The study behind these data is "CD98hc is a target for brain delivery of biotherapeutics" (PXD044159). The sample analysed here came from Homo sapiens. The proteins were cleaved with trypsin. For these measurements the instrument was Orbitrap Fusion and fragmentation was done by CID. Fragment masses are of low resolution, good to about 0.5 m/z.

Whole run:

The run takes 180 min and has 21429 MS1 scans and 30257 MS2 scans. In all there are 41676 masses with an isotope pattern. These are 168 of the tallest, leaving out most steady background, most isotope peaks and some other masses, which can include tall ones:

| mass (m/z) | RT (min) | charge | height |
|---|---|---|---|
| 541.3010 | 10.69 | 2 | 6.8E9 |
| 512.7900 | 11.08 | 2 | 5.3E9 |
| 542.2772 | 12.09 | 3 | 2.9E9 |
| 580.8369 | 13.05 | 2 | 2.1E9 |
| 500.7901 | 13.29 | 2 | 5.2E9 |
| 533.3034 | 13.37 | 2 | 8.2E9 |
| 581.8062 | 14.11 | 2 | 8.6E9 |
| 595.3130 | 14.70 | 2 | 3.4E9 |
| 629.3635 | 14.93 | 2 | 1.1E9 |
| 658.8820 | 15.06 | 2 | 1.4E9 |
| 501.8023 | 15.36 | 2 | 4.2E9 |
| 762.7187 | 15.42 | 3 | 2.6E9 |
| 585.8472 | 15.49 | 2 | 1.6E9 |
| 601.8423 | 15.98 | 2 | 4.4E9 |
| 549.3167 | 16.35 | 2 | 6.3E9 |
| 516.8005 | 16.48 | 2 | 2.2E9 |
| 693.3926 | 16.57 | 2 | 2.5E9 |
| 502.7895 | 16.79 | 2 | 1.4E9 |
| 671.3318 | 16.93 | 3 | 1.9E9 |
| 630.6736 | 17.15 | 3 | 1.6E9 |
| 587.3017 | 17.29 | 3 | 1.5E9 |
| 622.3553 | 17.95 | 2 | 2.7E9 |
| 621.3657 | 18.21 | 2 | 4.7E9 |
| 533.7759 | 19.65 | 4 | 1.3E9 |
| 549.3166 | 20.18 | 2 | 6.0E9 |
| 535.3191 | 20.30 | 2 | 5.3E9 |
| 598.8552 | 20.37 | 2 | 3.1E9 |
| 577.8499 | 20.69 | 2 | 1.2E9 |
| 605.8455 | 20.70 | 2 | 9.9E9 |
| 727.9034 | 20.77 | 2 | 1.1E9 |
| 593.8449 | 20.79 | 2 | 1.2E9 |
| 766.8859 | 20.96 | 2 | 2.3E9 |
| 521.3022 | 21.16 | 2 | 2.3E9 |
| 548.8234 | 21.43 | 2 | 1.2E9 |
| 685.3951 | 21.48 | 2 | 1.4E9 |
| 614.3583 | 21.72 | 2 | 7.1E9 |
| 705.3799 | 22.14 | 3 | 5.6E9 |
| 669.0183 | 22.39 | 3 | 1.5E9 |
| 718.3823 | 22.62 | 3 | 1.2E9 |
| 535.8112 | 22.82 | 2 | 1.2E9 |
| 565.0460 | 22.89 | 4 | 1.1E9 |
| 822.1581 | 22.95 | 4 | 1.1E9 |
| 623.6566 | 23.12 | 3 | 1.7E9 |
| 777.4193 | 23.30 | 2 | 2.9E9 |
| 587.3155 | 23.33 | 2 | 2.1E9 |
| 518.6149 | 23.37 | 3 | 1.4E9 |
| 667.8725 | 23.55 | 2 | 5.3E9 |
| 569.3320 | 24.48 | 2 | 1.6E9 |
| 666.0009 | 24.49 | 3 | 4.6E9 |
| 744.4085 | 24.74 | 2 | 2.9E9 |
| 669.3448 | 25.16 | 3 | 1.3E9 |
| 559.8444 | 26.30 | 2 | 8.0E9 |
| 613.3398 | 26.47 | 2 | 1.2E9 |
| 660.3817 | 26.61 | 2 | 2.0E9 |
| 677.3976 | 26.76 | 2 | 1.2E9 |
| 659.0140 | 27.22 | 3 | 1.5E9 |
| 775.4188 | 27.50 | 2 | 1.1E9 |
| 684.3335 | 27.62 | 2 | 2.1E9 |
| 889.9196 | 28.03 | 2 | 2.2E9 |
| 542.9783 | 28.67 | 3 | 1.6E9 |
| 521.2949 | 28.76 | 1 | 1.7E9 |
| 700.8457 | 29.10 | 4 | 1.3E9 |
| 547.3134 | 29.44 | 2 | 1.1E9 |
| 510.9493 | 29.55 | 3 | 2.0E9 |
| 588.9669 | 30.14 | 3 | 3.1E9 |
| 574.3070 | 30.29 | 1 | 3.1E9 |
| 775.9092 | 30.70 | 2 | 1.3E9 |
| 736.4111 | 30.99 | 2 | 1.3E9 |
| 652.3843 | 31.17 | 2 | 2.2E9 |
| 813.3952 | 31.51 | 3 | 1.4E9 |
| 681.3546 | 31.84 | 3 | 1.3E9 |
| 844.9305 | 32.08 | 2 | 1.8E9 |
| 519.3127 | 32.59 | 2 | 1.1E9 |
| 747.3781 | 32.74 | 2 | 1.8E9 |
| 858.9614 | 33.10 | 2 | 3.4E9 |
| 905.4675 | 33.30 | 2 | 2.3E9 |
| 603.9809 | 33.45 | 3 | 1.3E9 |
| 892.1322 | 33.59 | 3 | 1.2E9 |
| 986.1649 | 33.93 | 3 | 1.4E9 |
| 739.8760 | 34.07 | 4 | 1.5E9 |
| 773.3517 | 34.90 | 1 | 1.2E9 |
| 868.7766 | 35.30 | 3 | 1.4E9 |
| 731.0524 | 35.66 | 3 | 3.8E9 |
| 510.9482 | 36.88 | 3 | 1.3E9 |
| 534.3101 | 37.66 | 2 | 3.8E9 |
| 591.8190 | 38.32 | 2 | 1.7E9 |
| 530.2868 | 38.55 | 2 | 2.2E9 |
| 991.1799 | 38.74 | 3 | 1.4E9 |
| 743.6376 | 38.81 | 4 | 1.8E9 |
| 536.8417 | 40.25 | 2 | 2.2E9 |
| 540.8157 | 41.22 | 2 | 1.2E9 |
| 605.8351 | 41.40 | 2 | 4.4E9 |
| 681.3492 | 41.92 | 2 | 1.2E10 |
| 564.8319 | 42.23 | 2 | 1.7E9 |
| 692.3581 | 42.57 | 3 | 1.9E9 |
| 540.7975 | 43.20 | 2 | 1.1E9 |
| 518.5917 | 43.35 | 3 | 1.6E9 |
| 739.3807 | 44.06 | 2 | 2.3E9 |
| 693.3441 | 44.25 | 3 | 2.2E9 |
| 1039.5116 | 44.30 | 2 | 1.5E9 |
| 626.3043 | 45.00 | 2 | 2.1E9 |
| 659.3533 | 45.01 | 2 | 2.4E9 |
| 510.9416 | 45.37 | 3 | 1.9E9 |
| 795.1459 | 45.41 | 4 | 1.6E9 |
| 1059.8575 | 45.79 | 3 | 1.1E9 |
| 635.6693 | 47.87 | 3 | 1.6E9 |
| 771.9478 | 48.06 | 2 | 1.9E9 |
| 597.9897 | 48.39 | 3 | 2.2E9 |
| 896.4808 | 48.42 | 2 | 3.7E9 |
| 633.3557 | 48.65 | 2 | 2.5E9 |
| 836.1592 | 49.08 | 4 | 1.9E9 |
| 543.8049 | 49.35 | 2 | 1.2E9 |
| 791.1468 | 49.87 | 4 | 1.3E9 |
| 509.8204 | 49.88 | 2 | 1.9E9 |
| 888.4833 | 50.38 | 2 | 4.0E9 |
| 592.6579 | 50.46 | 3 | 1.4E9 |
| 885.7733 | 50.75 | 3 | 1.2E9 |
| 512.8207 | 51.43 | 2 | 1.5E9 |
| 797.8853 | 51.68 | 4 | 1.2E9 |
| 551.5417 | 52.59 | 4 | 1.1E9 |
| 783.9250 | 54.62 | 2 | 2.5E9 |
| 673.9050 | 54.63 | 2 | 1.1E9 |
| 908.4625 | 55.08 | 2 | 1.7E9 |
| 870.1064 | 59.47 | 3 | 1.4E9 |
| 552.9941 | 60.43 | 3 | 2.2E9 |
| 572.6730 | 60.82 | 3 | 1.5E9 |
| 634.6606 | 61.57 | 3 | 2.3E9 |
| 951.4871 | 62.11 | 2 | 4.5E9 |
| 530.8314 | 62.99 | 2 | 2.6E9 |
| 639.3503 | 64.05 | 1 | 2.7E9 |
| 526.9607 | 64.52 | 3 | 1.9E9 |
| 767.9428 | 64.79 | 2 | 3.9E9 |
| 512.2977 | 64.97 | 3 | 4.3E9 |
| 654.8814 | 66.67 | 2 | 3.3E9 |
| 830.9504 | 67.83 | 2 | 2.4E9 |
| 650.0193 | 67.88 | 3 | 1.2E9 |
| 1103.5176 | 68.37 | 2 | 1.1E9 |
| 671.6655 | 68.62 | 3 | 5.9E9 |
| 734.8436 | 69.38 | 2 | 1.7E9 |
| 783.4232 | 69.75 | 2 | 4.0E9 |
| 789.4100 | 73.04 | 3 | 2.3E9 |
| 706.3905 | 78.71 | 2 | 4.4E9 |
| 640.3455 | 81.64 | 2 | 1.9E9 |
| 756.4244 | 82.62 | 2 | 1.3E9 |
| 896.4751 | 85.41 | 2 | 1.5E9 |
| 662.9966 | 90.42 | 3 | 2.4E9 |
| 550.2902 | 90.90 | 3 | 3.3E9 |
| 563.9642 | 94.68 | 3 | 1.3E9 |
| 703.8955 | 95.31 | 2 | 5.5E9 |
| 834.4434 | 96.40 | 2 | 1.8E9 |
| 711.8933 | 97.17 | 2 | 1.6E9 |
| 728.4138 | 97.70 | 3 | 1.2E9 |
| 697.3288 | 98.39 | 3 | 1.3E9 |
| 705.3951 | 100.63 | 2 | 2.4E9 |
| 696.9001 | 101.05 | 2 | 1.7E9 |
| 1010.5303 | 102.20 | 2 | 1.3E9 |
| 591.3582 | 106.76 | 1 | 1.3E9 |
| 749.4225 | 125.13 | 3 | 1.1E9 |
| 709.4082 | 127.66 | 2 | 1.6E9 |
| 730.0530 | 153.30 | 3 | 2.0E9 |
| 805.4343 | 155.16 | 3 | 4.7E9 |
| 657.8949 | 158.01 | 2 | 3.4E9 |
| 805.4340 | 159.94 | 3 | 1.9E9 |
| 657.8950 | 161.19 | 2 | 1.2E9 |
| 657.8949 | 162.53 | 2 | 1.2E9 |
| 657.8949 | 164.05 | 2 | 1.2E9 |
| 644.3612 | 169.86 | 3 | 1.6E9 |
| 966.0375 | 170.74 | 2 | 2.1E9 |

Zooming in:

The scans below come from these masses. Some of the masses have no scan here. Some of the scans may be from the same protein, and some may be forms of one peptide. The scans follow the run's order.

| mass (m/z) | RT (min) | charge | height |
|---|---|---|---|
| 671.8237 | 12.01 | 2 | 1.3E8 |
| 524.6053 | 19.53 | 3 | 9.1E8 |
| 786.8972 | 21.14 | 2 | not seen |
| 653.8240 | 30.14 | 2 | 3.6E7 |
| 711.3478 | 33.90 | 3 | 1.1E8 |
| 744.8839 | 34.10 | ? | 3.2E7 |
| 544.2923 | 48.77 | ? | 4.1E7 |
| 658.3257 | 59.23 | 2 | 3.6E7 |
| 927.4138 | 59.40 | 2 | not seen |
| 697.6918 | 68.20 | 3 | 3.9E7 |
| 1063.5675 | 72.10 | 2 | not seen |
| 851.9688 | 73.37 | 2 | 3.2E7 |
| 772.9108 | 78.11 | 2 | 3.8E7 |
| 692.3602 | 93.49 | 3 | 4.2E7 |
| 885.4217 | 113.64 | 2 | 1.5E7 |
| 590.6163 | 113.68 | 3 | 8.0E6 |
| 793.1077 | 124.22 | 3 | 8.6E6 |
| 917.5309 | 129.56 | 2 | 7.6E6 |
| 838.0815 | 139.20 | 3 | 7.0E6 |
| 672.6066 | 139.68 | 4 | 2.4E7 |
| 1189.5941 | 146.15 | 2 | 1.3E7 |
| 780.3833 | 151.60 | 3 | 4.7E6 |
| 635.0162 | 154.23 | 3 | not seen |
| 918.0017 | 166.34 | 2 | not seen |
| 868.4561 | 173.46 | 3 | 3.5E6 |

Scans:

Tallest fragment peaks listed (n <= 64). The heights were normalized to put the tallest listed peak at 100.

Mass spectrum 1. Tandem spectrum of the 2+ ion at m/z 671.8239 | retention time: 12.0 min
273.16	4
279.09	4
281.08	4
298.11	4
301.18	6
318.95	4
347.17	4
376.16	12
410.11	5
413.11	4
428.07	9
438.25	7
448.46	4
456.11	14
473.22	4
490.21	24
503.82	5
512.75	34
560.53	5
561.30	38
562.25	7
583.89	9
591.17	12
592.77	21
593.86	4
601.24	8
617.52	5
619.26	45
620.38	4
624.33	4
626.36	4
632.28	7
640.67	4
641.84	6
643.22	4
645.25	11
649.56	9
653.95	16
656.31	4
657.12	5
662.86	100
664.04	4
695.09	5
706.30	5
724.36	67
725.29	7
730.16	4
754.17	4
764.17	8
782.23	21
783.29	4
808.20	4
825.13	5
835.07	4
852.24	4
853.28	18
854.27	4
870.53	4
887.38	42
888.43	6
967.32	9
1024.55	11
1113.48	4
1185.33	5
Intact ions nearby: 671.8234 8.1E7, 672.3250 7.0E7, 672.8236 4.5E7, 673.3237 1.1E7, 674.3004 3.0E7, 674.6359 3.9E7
Fragment ions:
ion	m/z
y1 +K(+229.16)	376.16
y2 +N	490.21
y3 +A	561.30
y4 +Y	724.36
y5 +Y	887.38
y6 +H	1024.55
y6^2+	512.75
y7^2+ +C(+57.02)	592.77
y8^2+ +T	643.22
b3 +GTC(+57.02)	318.95
b4 +H	456.11
b5 +Y	619.26
b6 +Y	782.23
b7 +A	853.28
b8 +N	967.32
y2-NH3	473.22
b5-H2O	601.24
b6-H2O	764.17
a4	428.07
a5	591.17
p-H2O^2+	662.86
y3 13C	562.25
b5 13C	620.38
y4 13C	725.29
b6 13C	783.29
b7 13C	854.27
y5 13C	888.43
Best candidate: GTC(+57.02)HYYANK(+229.16) (0.99)

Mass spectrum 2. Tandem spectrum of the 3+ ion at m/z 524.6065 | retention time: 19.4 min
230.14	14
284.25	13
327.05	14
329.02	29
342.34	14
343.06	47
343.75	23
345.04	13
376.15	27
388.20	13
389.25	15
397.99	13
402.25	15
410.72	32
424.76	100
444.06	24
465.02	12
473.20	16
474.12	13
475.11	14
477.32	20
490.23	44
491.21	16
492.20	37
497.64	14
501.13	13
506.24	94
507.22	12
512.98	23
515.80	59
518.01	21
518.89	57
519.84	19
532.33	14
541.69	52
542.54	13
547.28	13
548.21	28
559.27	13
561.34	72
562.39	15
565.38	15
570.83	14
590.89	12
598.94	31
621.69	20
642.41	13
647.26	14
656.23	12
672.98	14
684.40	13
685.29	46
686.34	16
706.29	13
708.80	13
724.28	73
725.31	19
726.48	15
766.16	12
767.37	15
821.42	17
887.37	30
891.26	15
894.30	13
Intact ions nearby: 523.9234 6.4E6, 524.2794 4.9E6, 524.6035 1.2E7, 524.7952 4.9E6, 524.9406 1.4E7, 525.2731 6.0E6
Relative to scan 1, this peptide measures about 229.16 Da heavier. The peaks in common include scan 1's y1, y2, y3, y4, y5 and y6^2+. Moved by the same mass: that scan's b3 to 548.21, b4 to 685.29.
Fragment ions:
ion	m/z
y1 +K(+229.16)	376.15
y2 +N	490.23
y3 +A	561.34
y4 +Y	724.28
y5 +Y	887.37
y6^2+ +H	512.98
b2 +(+229.16)-GT	388.20
b3 +C(+57.02)	548.21
b4 +H	685.29
b4^2+	343.06
b5^2+ +Y	424.76
b6^2+ +Y	506.24
b7^2+ +A	541.69
b8^2+ +N	598.94
y2-NH3	473.20
p-H2O^3+	518.89
y2 13C	491.21
y3 13C	562.39
b4 13C	686.34
y4 13C	725.31
Best candidate: (+229.16)-GTC(+57.02)HYYANK(+229.16) (0.99)

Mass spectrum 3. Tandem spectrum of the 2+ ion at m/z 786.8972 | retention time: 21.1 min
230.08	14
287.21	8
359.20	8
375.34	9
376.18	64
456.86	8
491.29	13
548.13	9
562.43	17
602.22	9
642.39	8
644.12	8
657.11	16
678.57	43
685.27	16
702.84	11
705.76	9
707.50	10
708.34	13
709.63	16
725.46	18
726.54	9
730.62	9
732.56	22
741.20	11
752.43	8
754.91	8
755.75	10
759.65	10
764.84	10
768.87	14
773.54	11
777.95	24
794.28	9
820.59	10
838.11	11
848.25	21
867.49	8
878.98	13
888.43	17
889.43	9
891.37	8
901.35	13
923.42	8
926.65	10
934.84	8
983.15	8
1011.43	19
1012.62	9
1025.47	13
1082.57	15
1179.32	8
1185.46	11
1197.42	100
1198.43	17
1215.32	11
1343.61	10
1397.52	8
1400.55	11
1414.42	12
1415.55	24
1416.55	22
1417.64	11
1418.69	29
Relative to scan 2, the neutral mass is about 0.98 Da heavier. The peaks in common include scan 2's b3, b4 and y1.
Fragment ions:
ion	m/z
y1 +K(+229.16)	376.18
y2 +N(+0.98)	491.29
y3 +A	562.43
y4 +Y	725.46
y5 +Y	888.43
y6 +H	1025.47
y7 +C(+57.02)	1185.46
y8^2+ +T	644.12
b1 +(+229.16)-G	287.21
b3 +TC(+57.02)	548.13
b4 +H	685.27
b5 +Y	848.25
b6 +Y	1011.43
b7 +A	1082.57
b8 +N(+0.98)	1197.42
y1-NH3	359.20
y4-NH3	708.34
b8-H2O	1179.32
p-H2O^2+	777.95
y4 13C	726.54
y5 13C	889.43
b6 13C	1012.62
b8 13C	1198.43
Best candidate: (+229.16)-GTC(+57.02)HYYAN(+0.98)K(+229.16) (0.99)

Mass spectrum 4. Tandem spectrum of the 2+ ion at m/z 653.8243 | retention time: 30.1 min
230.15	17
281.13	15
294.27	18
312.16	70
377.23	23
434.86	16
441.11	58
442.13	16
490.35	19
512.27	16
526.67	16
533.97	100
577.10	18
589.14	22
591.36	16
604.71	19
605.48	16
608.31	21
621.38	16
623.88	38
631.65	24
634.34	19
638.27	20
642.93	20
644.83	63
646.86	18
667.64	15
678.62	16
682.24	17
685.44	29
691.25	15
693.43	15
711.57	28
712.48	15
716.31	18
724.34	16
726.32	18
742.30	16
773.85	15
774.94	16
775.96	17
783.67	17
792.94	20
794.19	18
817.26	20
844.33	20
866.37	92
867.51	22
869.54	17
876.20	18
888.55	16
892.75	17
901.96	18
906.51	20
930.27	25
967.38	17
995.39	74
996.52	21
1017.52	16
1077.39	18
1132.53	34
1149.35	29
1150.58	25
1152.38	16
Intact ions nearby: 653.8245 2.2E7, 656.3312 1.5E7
Fragment ions:
ion	m/z
y2 +HR	312.16
y3 +E	441.11
y5 +C(+57.02)D	716.31
y6 +T	817.26
y7 +L	930.27
b1 +(+229.16)-F	377.23
b2 +L	490.35
b3 +T	591.36
b5 +C(+57.02)D	866.37
b6 +E	995.39
b7 +H	1132.53
p-H2O^2+	644.83
y3 13C	442.13
b5 13C	867.51
b6 13C	996.52
Best candidate: (+229.16)-FLTC(+57.02)DEHR (0.99)

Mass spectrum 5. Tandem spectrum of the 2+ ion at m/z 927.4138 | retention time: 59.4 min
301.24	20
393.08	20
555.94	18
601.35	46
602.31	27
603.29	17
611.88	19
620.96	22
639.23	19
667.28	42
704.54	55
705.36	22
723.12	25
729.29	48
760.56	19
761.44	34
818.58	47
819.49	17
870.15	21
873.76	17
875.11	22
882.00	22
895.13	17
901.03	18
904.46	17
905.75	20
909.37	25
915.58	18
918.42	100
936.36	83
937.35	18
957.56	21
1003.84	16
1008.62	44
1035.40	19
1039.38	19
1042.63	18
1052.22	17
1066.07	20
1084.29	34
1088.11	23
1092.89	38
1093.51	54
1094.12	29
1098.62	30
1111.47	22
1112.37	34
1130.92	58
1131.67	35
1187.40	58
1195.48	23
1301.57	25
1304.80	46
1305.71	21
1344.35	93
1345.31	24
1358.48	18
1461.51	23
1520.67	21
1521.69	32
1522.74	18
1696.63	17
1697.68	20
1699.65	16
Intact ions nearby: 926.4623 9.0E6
Fragment ions:
ion	m/z
y10	1187.40
y11 +N	1301.57
y12 +C(+57.02)	1461.51
b1 +(+229.16)-Y	393.08
b3 +C(+57.02)N	667.28
b6 +PGD	936.36
b7 +V	1035.40
b8 +C(+57.02)	1195.48
b9 +Y	1358.48
b10 +Y	1521.69
a3	639.23
b6 13C	937.35
b10 13C	1522.74
Best candidate: (+229.16)-YC(+57.02)NPGDVC(+57.02)YYASR (0.99)

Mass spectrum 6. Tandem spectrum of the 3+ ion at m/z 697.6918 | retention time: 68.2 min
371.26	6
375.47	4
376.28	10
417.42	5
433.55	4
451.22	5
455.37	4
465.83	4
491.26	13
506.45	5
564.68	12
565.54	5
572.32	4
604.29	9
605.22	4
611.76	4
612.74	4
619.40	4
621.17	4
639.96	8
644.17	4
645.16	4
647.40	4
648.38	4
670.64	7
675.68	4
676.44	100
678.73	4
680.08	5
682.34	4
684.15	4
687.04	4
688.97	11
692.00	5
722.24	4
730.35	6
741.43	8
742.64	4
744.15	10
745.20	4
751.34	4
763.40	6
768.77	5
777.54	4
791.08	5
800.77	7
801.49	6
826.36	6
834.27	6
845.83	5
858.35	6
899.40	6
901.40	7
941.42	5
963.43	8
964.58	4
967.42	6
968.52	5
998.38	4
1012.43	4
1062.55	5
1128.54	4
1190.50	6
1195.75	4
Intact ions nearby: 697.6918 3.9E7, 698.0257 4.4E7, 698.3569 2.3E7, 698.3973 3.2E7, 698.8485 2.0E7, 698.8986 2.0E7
Fragment ions:
ion	m/z
y1 +K(+229.16)	376.28
y2 +D	491.26
y3 +L	604.29
y4 +H	741.43
y5 +C(+57.02)	901.40
y7 +VQ	1128.54
y7^2+	564.68
b5	763.40
b7 +AE	963.43
b8 +V	1062.55
b9 +Q	1190.50
b11^2+ +C(+57.02)H	744.15
b13^2+ +LD	858.35
y6-NH3	1012.43
y3 13C	605.22
b7 13C	964.58
Best candidate: (+229.16)-GEM(+15.99)SLAEVQC(+57.02)HLDK(+229.16) (0.99)

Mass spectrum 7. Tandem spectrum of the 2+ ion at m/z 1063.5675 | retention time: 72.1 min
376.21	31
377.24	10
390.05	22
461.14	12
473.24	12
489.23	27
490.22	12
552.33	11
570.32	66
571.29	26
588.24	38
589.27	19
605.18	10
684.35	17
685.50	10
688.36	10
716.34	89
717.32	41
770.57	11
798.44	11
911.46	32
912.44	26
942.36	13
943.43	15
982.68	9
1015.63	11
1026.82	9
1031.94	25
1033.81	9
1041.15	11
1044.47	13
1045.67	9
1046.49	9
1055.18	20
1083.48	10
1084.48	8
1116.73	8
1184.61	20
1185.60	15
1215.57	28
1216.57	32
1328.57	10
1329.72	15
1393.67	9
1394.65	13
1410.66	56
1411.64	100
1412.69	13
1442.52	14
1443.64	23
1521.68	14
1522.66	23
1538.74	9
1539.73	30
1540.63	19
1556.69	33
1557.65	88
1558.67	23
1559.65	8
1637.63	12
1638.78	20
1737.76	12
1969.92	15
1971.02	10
Fragment ions:
ion	m/z
y1 +K(+229.16)	376.21
y2 +P	473.24
y3 +P	570.32
y4 +N	684.35
y5 +N	798.44
y6 +L	911.46
y9 +TGD	1184.61
y11 +PE	1410.66
b1 +(+229.16)-C(+57.02)	390.05
b2 +V	489.23
b3 +V	588.24
b4 +Q	716.34
b6 +PE	942.36
b9 +TGD	1215.57
b10 +L	1328.57
b11 +N	1442.52
b12 +N	1556.69
y3-H2O	552.33
y11-NH3	1393.67
y12-NH3	1521.68
b12-NH3	1539.73
a2	461.14
a4	688.36
y8 or b8-NH3	1083.48
y12 or b12-H2O	1538.74
y1 13C	377.24
y3 13C	571.29
b3 13C	589.27
y4 13C	685.50
b4 13C	717.32
y9 13C	1185.60
b12-NH3 13C	1540.63
Best candidate: (+229.16)-C(+57.02)VVQPETGDLNNPPK(+229.16) (0.99)

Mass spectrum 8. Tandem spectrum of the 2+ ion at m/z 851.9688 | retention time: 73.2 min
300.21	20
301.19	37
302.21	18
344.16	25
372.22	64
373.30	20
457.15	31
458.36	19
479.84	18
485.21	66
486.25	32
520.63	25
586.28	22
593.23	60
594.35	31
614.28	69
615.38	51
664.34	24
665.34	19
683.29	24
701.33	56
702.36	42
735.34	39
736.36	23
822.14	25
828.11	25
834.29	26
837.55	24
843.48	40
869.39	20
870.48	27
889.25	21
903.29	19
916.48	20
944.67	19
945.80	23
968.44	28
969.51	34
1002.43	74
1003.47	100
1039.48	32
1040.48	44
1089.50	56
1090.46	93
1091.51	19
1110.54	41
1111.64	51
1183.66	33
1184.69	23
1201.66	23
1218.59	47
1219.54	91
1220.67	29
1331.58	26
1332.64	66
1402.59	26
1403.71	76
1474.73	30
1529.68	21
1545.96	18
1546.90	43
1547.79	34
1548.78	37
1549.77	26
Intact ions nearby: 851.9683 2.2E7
Fragment ions:
ion	m/z
y5	593.23
y6 +A	664.34
y7 +A	735.34
y8 +V	834.29
y10 +PA	1002.43
y11 +S	1089.50
y12 +E	1218.59
y13 +I	1331.58
y14 +A	1402.59
b1 +(+229.16)-A	301.19
b2 +A	372.22
b3 +I	485.21
b4 +E	614.28
b5 +S	701.33
b7 +PA	869.39
b8 +V	968.44
b9 +A	1039.48
b10 +A	1110.54
b5-H2O	683.29
a2	344.16
a3	457.15
a4	586.28
b2 13C	373.30
y5 13C	594.35
y7 13C	736.36
Best candidate: (+229.16)-AAIESPAVAAPAYSR (0.99)

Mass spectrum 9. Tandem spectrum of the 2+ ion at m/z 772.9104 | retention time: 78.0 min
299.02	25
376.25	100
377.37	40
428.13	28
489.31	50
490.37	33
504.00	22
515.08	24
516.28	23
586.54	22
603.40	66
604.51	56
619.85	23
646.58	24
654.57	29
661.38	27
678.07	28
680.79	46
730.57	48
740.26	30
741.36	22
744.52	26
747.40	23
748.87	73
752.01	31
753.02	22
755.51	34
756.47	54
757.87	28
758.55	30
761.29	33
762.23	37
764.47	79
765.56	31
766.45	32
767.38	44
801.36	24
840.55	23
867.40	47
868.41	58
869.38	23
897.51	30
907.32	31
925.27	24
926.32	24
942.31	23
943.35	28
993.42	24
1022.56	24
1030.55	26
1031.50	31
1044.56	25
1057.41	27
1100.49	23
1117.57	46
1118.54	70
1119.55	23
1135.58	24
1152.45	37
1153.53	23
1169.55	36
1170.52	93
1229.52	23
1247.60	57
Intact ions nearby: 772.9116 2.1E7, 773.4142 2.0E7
Fragment ions:
ion	m/z
y1 +K(+229.16)	376.25
y2 +I	489.31
y3 +N	603.40
y4 +Y	766.45
y5 +T	867.40
y6 +Y	1030.55
y7 +S	1117.57
b3 +NAL	299.02
b4 +E	428.13
b5 +S	515.08
b8 +YTY	942.31
b10 +NI	1169.55
b7-H2O	761.29
Best candidate: NALESYTYNIK(+229.16) (0.99)

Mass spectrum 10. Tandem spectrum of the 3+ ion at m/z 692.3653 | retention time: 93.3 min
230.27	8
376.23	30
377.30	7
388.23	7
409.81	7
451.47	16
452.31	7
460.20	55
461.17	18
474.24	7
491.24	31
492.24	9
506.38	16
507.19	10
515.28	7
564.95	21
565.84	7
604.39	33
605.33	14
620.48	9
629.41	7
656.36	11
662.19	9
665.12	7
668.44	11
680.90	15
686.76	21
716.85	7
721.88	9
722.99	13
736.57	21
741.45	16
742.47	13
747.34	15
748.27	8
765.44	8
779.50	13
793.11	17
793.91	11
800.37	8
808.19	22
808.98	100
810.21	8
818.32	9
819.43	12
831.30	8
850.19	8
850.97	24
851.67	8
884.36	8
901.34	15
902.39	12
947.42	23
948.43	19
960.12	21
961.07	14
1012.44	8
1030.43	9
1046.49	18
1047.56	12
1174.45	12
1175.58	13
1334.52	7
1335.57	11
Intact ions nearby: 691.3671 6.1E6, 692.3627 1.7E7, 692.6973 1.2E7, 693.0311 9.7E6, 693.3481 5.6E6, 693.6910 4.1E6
Compared with scan 6, the neutral mass is about 15.98 Da lighter. The peaks in common include scan 6's y1, y2, y3, y4, y5 and y7^2+. Shifted by that mass, divided by the ion's charge: that scan's b5 to 747.34, b7 to 947.42, b8 to 1046.49, b9 to 1174.45, b11^2+ to 736.57.
Fragment ions:
ion	m/z
y1 +K(+229.16)	376.23
y2 +D	491.24
y3 +L	604.39
y4 +H	741.45
y5 +C(+57.02)	901.34
y5^2+	451.47
y7^2+ +VQ	564.95
y8^2+ +E	629.41
y9^2+ +A	665.12
y10^2+ +L	721.88
b5	747.34
b6 +A	818.32
b6^2+	409.81
b7 +E	947.42
b8 +V	1046.49
b9 +Q	1174.45
b10 +C(+57.02)	1334.52
b11^2+ +H	736.57
b12^2+ +L	793.11
y5-NH3	884.36
y6-NH3	1012.44
y8-H2O^2+	620.48
b6-H2O	800.37
a2	388.23
y1 13C	377.30
y2 13C	492.24
y3 13C	605.33
b5 13C	748.27
b8 13C	1047.56
Best candidate: (+229.16)-GEMSLAEVQC(+57.02)HLDK(+229.16) (0.90)

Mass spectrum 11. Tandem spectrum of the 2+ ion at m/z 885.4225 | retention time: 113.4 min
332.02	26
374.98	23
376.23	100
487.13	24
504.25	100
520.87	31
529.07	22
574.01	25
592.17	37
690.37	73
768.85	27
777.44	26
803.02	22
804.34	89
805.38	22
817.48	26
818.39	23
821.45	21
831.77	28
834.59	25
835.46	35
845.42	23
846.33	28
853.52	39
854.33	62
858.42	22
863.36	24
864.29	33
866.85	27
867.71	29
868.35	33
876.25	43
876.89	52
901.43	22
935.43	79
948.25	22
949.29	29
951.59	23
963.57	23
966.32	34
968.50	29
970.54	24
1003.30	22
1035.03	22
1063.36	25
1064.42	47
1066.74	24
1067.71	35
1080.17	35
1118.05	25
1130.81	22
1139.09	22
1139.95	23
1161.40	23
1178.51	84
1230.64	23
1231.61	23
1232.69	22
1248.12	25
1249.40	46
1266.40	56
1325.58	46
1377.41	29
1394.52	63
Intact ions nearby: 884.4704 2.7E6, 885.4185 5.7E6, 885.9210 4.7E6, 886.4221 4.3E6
Fragment ions:
ion	m/z
y1 +K(+229.16)	376.23
y2 +Q	504.25
y3 +W	690.37
y4 +N	804.34
y5 +M	935.43
y6 +E	1064.42
y7 +N	1178.51
y8 +F	1325.58
y10^2+ +DL	777.44
b3 +SED	332.02
b5 +LF	592.17
b8 +NEM	966.32
b10 +NW	1266.40
b11 +Q	1394.52
b8-H2O	948.25
b8-NH3	949.29
b9-NH3	1063.36
b10-NH3	1249.40
b11-NH3	1377.41
p-H2O^2+	876.89
y4 13C	805.38
Best candidate: SEDLFNEMNWQK(+229.16) (0.99)

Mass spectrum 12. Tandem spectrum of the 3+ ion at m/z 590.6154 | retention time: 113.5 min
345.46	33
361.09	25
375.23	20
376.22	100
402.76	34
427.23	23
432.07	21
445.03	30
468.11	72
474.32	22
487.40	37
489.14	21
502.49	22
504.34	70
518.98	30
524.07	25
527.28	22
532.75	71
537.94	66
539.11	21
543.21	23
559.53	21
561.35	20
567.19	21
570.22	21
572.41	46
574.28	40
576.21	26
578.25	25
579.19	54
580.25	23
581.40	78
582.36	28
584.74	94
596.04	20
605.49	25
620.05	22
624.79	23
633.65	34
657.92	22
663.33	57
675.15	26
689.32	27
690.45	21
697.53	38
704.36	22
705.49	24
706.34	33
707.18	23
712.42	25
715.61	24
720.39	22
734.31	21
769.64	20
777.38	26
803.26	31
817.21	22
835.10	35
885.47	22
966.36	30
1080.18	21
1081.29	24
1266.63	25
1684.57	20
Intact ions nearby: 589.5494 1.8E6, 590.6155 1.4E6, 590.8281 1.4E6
The same neutral mass as scan 11, in a different charge state and at about the same time. The peaks in common include that scan's b8, b10, y1, y2 and y10^2+.
Fragment ions:
ion	m/z
y1 +K(+229.16)	376.22
y2 +Q	504.34
y4^2+ +NW	402.76
y6^2+ +EM	532.75
y8^2+ +FN	663.33
y10^2+ +DL	777.38
b4	445.03
b6 +FN	706.34
b7 +E	835.10
b8 +M	966.36
b10 +NW	1266.63
b10^2+	633.65
b11^2+ +Q	697.53
b4-H2O	427.23
b5-H2O	574.28
b7-H2O	817.21
b10-H2O^2+	624.79
p-H2O^3+	584.74
Best candidate: SEDLFNEMNWQK(+229.16) (0.99)

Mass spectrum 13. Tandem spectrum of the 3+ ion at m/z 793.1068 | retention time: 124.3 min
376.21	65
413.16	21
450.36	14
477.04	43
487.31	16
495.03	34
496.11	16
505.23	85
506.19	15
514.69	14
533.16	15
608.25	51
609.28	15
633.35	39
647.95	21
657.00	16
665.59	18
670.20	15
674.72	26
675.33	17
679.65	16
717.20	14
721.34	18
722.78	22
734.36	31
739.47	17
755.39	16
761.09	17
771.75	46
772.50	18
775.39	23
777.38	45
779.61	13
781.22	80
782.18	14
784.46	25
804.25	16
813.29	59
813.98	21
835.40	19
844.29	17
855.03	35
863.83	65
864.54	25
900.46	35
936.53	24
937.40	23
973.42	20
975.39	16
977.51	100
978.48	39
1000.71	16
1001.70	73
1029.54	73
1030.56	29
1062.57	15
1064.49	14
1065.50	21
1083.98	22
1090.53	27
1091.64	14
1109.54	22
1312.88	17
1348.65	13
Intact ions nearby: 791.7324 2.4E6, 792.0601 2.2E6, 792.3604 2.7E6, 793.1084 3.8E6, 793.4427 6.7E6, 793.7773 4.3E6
Fragment ions:
ion	m/z
y1 +K(+229.16)	376.21
y2 +E	505.23
y3 +Q	633.35
y4 +T	734.36
y5 +T	835.40
y6 +T	936.53
y7 +E	1065.50
y10 +PSV	1348.65
y10^2+	674.72
y11^2+ +E	739.47
b6	900.46
b7 +E	1029.54
b10^2+ +PSV	657.00
b11^2+ +E	721.34
b12^2+ +T	771.75
b16^2+	1001.70
b10-H2O^2+	647.95
b13-H2O^2+	813.29
b14-H2O^2+	863.83
y2 13C	506.19
b7 13C	1030.56
Best candidate: (+229.16)-ITLTEIEPSVETTTQEK(+229.16) (0.99)

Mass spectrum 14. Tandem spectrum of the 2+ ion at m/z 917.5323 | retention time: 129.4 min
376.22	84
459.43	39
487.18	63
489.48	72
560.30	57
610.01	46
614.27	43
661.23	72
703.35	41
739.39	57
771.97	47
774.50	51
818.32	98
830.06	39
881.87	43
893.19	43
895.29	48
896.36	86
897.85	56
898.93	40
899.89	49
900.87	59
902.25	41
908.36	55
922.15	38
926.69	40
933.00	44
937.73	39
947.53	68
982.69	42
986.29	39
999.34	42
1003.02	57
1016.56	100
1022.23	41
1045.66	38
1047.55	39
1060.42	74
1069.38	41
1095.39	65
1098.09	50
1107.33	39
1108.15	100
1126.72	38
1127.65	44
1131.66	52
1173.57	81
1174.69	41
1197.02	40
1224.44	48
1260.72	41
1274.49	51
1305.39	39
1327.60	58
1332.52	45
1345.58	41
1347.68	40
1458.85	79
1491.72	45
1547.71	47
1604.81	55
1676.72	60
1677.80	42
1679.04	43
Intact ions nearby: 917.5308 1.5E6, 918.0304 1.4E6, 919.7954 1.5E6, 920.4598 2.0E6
Fragment ions:
ion	m/z
y1 +K(+229.16)	376.22
y3 +AI	560.30
y4 +T	661.23
y5 +I	774.50
y7 +EL	1016.56
y8 +D	1131.66
y9 +E	1260.72
y10 +S	1347.68
y12 +SI	1547.71
b3 +(+229.16)-GSI	487.18
b5 +SE	703.35
b6 +D	818.32
b8 +EL	1060.42
b9 +I	1173.57
b11 +TA	1345.58
b11-H2O	1327.60
p-H2O^2+	908.36
b9 13C	1174.69
Best candidate: (+229.16)-GSISEDELITAIK(+229.16) (0.99)

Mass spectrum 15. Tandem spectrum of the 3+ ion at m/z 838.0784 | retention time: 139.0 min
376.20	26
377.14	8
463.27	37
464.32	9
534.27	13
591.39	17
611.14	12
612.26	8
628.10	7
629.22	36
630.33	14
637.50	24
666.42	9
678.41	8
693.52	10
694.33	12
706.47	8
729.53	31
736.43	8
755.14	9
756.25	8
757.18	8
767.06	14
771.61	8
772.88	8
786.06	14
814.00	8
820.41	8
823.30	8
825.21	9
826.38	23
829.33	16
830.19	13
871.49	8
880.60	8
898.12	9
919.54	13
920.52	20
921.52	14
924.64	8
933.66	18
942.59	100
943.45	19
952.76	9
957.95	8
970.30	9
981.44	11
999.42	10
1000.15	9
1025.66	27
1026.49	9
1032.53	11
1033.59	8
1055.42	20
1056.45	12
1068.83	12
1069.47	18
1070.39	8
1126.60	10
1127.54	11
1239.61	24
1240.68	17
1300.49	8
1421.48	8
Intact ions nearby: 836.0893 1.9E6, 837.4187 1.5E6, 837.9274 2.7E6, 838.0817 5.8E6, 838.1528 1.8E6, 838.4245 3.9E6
Fragment ions:
ion	m/z
y1 +K(+229.16)	376.20
y2 +S	463.27
y3 +A	534.27
y4 +G	591.39
y5 +S	678.41
y7 +DS	880.60
y10^2+ +DDY	637.50
y11^2+ +I	694.33
y12^2+ +A	729.53
y13^2+ +I	786.06
y16^2+ +PSE	942.59
y17^2+ +I	999.42
b5	629.22
b9	1055.42
b10 +A	1126.60
b11 +I	1239.61
b19^2+	1025.66
b20^2+ +S	1069.47
y10-H2O^2+	628.10
y1 13C	377.14
y2 13C	464.32
b5 13C	630.33
b9 13C	1056.45
b11 13C	1240.68
Best candidate: LWSEIPSEIAIDDYDSSGASK(+229.16) (0.99)

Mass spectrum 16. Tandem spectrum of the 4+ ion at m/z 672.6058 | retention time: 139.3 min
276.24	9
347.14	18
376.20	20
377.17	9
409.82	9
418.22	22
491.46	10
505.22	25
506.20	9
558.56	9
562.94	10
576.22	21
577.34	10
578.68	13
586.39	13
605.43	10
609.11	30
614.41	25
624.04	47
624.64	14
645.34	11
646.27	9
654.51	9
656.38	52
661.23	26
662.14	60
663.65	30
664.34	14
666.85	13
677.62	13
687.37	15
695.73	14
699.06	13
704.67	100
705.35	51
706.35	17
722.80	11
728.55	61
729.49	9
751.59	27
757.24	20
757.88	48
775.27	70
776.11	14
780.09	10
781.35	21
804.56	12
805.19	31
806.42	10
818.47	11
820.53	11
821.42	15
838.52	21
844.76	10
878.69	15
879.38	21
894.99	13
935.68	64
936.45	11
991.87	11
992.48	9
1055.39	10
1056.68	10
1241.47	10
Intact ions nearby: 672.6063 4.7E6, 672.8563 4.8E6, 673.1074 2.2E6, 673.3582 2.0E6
Fragment ions:
ion	m/z
y2 +TR	276.24
y3 +A	347.14
y4 +A	418.22
y5 +S	505.22
y6 +A	576.22
y7 +E	705.35
y8 +L	818.47
y8^2+	409.82
y14^2+	780.09
y16^2+ +TE	894.99
y18^3+ +QI	677.62
b11^2+	757.88
b13^2+ +DQ	879.38
b14^2+ +L	935.68
b15^2+ +L	992.48
b16^2+ +E	1056.68
y5 13C	506.20
y6 13C	577.34
y7 13C	706.35
Best candidate: (+229.16)-EPTTQITEEVRDQLLEASAATR (0.99)

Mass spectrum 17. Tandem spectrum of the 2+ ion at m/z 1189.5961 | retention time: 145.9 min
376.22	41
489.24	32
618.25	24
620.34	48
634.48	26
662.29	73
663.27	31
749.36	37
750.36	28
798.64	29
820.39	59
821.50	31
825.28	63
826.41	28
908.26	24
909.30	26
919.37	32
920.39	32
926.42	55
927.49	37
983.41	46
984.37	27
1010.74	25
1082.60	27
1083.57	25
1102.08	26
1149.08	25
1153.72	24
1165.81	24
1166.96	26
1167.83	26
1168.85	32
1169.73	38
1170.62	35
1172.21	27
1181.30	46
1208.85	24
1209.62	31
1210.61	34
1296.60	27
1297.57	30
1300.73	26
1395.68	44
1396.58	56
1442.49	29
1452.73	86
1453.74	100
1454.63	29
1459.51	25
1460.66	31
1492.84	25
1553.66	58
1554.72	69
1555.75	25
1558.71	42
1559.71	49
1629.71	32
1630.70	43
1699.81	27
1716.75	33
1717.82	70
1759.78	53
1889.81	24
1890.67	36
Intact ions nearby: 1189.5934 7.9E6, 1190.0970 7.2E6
Fragment ions:
ion	m/z
y1 +K(+229.16)	376.22
y2 +I	489.24
y3 +M	620.34
y4 +E	749.36
y5 +A	820.39
y6 +V	919.37
y7 +Y	1082.60
y8 +S	1169.73
y10 +PE	1395.68
y11 +G	1452.73
y12 +T	1553.66
y13 +Y	1716.75
b4	662.29
b5 +Y	825.28
b6 +T	926.42
b7 +G	983.41
b9 +PE	1209.62
b10 +S	1296.60
b11 +Y	1459.51
b12 +V	1558.71
b13 +A	1629.71
b15 +EM	1889.81
y13-NH3	1699.81
b6-H2O	908.26
b4 13C	663.27
y5 13C	821.50
b5 13C	826.41
b6 13C	927.49
b7 13C	984.37
y8 13C	1170.62
y12 13C	1554.72
b12 13C	1559.71
Best candidate: (+229.16)-DSTEYTGPESYVAEMIK(+229.16) (0.99)

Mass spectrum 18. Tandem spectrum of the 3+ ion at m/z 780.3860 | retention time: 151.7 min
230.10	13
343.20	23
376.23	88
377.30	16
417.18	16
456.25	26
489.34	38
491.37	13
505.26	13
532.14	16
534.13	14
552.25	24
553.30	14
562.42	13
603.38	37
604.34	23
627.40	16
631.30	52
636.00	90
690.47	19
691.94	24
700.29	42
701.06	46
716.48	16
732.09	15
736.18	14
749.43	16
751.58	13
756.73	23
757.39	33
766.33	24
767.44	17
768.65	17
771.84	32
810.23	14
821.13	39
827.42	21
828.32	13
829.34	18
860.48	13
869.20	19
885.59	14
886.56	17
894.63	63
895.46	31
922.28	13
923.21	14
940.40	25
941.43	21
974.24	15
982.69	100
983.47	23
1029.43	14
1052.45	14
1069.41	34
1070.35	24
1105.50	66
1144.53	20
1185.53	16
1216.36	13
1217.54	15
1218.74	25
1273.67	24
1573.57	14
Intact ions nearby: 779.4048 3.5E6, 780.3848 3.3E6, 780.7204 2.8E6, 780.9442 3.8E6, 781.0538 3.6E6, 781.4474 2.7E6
Fragment ions:
ion	m/z
y1 +K(+229.16)	376.23
y2 +I	489.34
y3 +N	603.38
y4 +Y	766.33
y7^2+ +DGA	505.26
y8^2+ +N	562.42
y9^2+ +F	636.00
y10^2+ +E	700.29
y11^2+ +L	757.39
y12^2+ +Q	821.13
b5	552.25
b7 +FQ	827.42
b8 +L	940.40
b9 +E	1069.41
b14	1573.57
b15^2+ +Y	869.20
b17^2+ +NI	982.69
y4-NH3	749.43
y13-H2O^2+	885.59
b5-H2O	534.13
b7-NH3	810.23
b9-NH3	1052.45
y13^2+ or y6	894.63
y1 13C	377.30
b7 13C	828.32
b9 13C	1070.35
Best candidate: SSYDVFQLEFNDGAYNIK(+229.16) (0.99)

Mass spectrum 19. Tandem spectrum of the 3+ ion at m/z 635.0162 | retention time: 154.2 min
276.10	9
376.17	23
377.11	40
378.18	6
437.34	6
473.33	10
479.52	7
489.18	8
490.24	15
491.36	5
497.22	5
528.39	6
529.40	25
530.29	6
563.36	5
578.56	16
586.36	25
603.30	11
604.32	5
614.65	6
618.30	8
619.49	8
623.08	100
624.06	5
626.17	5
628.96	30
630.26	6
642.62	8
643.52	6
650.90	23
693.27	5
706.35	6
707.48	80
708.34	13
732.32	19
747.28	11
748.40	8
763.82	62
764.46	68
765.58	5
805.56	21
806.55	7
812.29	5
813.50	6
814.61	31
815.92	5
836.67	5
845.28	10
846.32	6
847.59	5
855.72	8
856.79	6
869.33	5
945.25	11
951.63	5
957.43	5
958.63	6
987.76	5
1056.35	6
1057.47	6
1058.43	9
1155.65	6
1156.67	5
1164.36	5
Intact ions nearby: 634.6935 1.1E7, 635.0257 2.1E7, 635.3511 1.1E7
Fragment ions:
ion	m/z
y1 +K(+229.16)	376.17
y2 +L	489.18
y3 +E	618.30
y4 +E	747.28
y6^2+ +VV	473.33
y9^2+ +PQ(+0.98)E	650.90
y11^2+ +PE	763.82
b1 +(+229.16)-F	377.11
b3 +PE	603.30
b7	1057.47
b7^2+	529.40
b8^2+ +V	578.56
b10^2+ +EE	707.48
b11^2+ +L	764.46
b5-NH3	812.29
p-H2O^3+	628.96
b1 13C	378.18
b3 13C	604.32
Best candidate: (+229.16)-FPEPQ(+0.98)EVVEELK(+229.16) (0.80); or (+229.16)-GAGTNEDALIEILTTR (0.05)
The fragments do not clearly separate these candidates.

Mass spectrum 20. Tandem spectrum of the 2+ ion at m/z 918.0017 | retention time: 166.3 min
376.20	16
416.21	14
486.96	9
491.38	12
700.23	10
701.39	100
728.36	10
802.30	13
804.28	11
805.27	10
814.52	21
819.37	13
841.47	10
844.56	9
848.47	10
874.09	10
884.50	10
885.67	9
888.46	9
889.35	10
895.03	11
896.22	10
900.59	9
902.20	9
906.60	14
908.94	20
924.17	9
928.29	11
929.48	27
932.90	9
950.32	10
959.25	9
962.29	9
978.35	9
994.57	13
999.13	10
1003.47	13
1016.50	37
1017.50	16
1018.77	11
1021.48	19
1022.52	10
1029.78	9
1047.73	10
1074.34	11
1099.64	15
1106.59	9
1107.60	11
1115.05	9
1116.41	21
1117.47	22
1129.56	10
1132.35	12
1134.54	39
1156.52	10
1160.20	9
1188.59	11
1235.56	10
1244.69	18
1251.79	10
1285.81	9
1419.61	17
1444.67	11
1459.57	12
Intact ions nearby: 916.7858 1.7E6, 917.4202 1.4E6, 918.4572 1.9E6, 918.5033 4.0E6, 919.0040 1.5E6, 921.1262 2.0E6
Fragment ions:
ion	m/z
y1 +K(+229.16)	376.20
y2 +D	491.38
y4 +PL	701.39
y5 +L	814.52
y6 +D	929.48
y7 +S	1016.50
y8 +L	1129.56
y9 +D	1244.69
y11 +SL	1444.67
b7	819.37
b9 +SD	1021.48
b10 +L	1134.54
b13 +PLD	1459.57
b7-NH3	802.30
b8-H2O	888.46
b8-NH3	889.35
b9-H2O	1003.47
b10-NH3	1117.47
p-H2O^2+	908.94
y7 13C	1017.50
b9 13C	1022.52
Best candidate: NLYSLDLSDLPLDK(+229.16) (0.99)

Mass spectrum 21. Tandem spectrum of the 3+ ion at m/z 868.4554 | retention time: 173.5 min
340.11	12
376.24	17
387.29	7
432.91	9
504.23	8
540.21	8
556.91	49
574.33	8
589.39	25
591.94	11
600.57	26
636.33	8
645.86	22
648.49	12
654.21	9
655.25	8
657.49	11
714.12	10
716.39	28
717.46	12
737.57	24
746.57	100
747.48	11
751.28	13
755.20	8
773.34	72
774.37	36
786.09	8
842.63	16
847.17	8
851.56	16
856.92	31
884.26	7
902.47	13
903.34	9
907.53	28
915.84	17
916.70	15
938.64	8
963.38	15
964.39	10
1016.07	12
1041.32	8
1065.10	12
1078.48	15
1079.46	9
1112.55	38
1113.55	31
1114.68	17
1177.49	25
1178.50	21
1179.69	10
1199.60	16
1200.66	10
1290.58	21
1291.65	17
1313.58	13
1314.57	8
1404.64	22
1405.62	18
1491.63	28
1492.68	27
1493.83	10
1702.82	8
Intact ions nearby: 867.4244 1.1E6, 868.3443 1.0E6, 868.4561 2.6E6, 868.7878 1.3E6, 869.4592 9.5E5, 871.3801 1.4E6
Fragment ions:
ion	m/z
y1 +K(+229.16)	376.24
y2 +Q	504.23
y4 +PD	716.39
y5 +G	773.34
y5^2+	387.29
y6 +E	902.47
y8 +PL	1112.55
y8^2+	556.91
y9 +S	1199.60
y10 +N	1313.58
y10^2+	657.49
y11^2+ +L	714.12
b4	636.33
b5 +D	751.28
b7 +IV	963.38
b8 +D	1078.48
b9 +V	1177.49
b9^2+	589.39
b10 +L	1290.58
b10^2+	645.86
b11 +N	1404.64
b12 +S	1491.63
b12^2+	746.57
b14^2+ +PL	851.56
b15^2+ +E	915.84
y6-H2O	884.26
y10-H2O^2+	648.49
b13-H2O^2+	786.09
b14-H2O^2+	842.63
b18-H2O^2+	1041.32
y4 13C	717.46
y5 13C	774.37
y6 13C	903.34
b7 13C	964.39
b8 13C	1079.46
y8 13C	1113.55
b9 13C	1178.50
y9 13C	1200.66
b10 13C	1291.65
y10 13C	1314.57
b11 13C	1405.62
b12 13C	1492.68
Best candidate: (+229.16)-DGYADIVDVLNSPLEGPDQK(+229.16) (0.99)

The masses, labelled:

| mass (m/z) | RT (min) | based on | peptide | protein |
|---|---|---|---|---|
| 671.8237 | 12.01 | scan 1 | GTC(+57.02)HYYANK(+229.16) | COL4A2 |
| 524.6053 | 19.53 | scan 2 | (+229.16)-GTC(+57.02)HYYANK(+229.16) | COL4A2 |
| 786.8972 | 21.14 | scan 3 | (+229.16)-GTC(+57.02)HYYAN(+0.98)K(+229.16) | COL4A2 |
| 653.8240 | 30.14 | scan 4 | (+229.16)-FLTC(+57.02)DEHR | ITPR1 |
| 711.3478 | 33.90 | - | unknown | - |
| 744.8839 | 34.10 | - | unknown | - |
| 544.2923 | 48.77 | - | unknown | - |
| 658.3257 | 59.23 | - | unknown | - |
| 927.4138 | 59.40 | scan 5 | (+229.16)-YC(+57.02)NPGDVC(+57.02)YYASR | COL4A2 |
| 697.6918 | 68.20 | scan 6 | (+229.16)-GEM(+15.99)SLAEVQC(+57.02)HLDK(+229.16) | ITPR1 |
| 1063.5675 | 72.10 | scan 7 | (+229.16)-C(+57.02)VVQPETGDLNNPPK(+229.16) | ITPR1 |
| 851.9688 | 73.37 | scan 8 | (+229.16)-AAIESPAVAAPAYSR | HSPB1 |
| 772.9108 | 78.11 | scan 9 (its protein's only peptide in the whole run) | NALESYTYNIK(+229.16) | HSPA2 (rests on one peptide) |
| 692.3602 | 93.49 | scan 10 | (+229.16)-GEMSLAEVQC(+57.02)HLDK(+229.16) | ITPR1 |
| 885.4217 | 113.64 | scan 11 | SEDLFNEMNWQK(+229.16) | ITPR1 |
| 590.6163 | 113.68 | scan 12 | SEDLFNEMNWQK(+229.16) | ITPR1 |
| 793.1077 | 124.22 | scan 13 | (+229.16)-ITLTEIEPSVETTTQEK(+229.16) | RTN1 |
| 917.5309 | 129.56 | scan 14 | (+229.16)-GSISEDELITAIK(+229.16) | RTN1 |
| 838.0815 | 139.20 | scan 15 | LWSEIPSEIAIDDYDSSGASK(+229.16) | ITPR1 |
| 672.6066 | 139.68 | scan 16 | (+229.16)-EPTTQITEEVRDQLLEASAATR | ITPR1 |
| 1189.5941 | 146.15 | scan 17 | (+229.16)-DSTEYTGPESYVAEMIK(+229.16) | ITPR1 |
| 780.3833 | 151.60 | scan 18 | SSYDVFQLEFNDGAYNIK(+229.16) | FSCN1 |
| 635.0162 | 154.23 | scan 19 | (+229.16)-FPEPQ(+0.98)EVVEELK(+229.16) (uncertain) | SELENOH, if the peptide is right |
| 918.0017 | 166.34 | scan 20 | NLYSLDLSDLPLDK(+229.16) | RALGAPA1 |
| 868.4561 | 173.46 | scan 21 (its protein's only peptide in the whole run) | (+229.16)-DGYADIVDVLNSPLEGPDQK(+229.16) | ACOT1 (or a close relative) (rests on one peptide) |

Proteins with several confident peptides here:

- Scans 1, 2, 3 and 5: 2 peptides of Collagen alpha-2(IV) chain (COL4A2, P08572). These scans cover residues 1548-1560 and 1663-1671 of its 1712 residues.
- Scans 4, 6, 7, 10, 11, 12, 15, 16 and 17: 7 peptides of Inositol 1,4,5-trisphosphate-gated calcium channel ITPR1 (ITPR1, Q14643). These scans cover residues 37-51, 250-257, 807-827, 1796-1809, 1911-1932, 2255-2266 and 2660-2676 of its 2758 residues.
- Scans 13 and 14: 2 peptides of Reticulon-1 (RTN1, Q16799). These scans cover residues 283-299 and 349-361 of its 776 residues.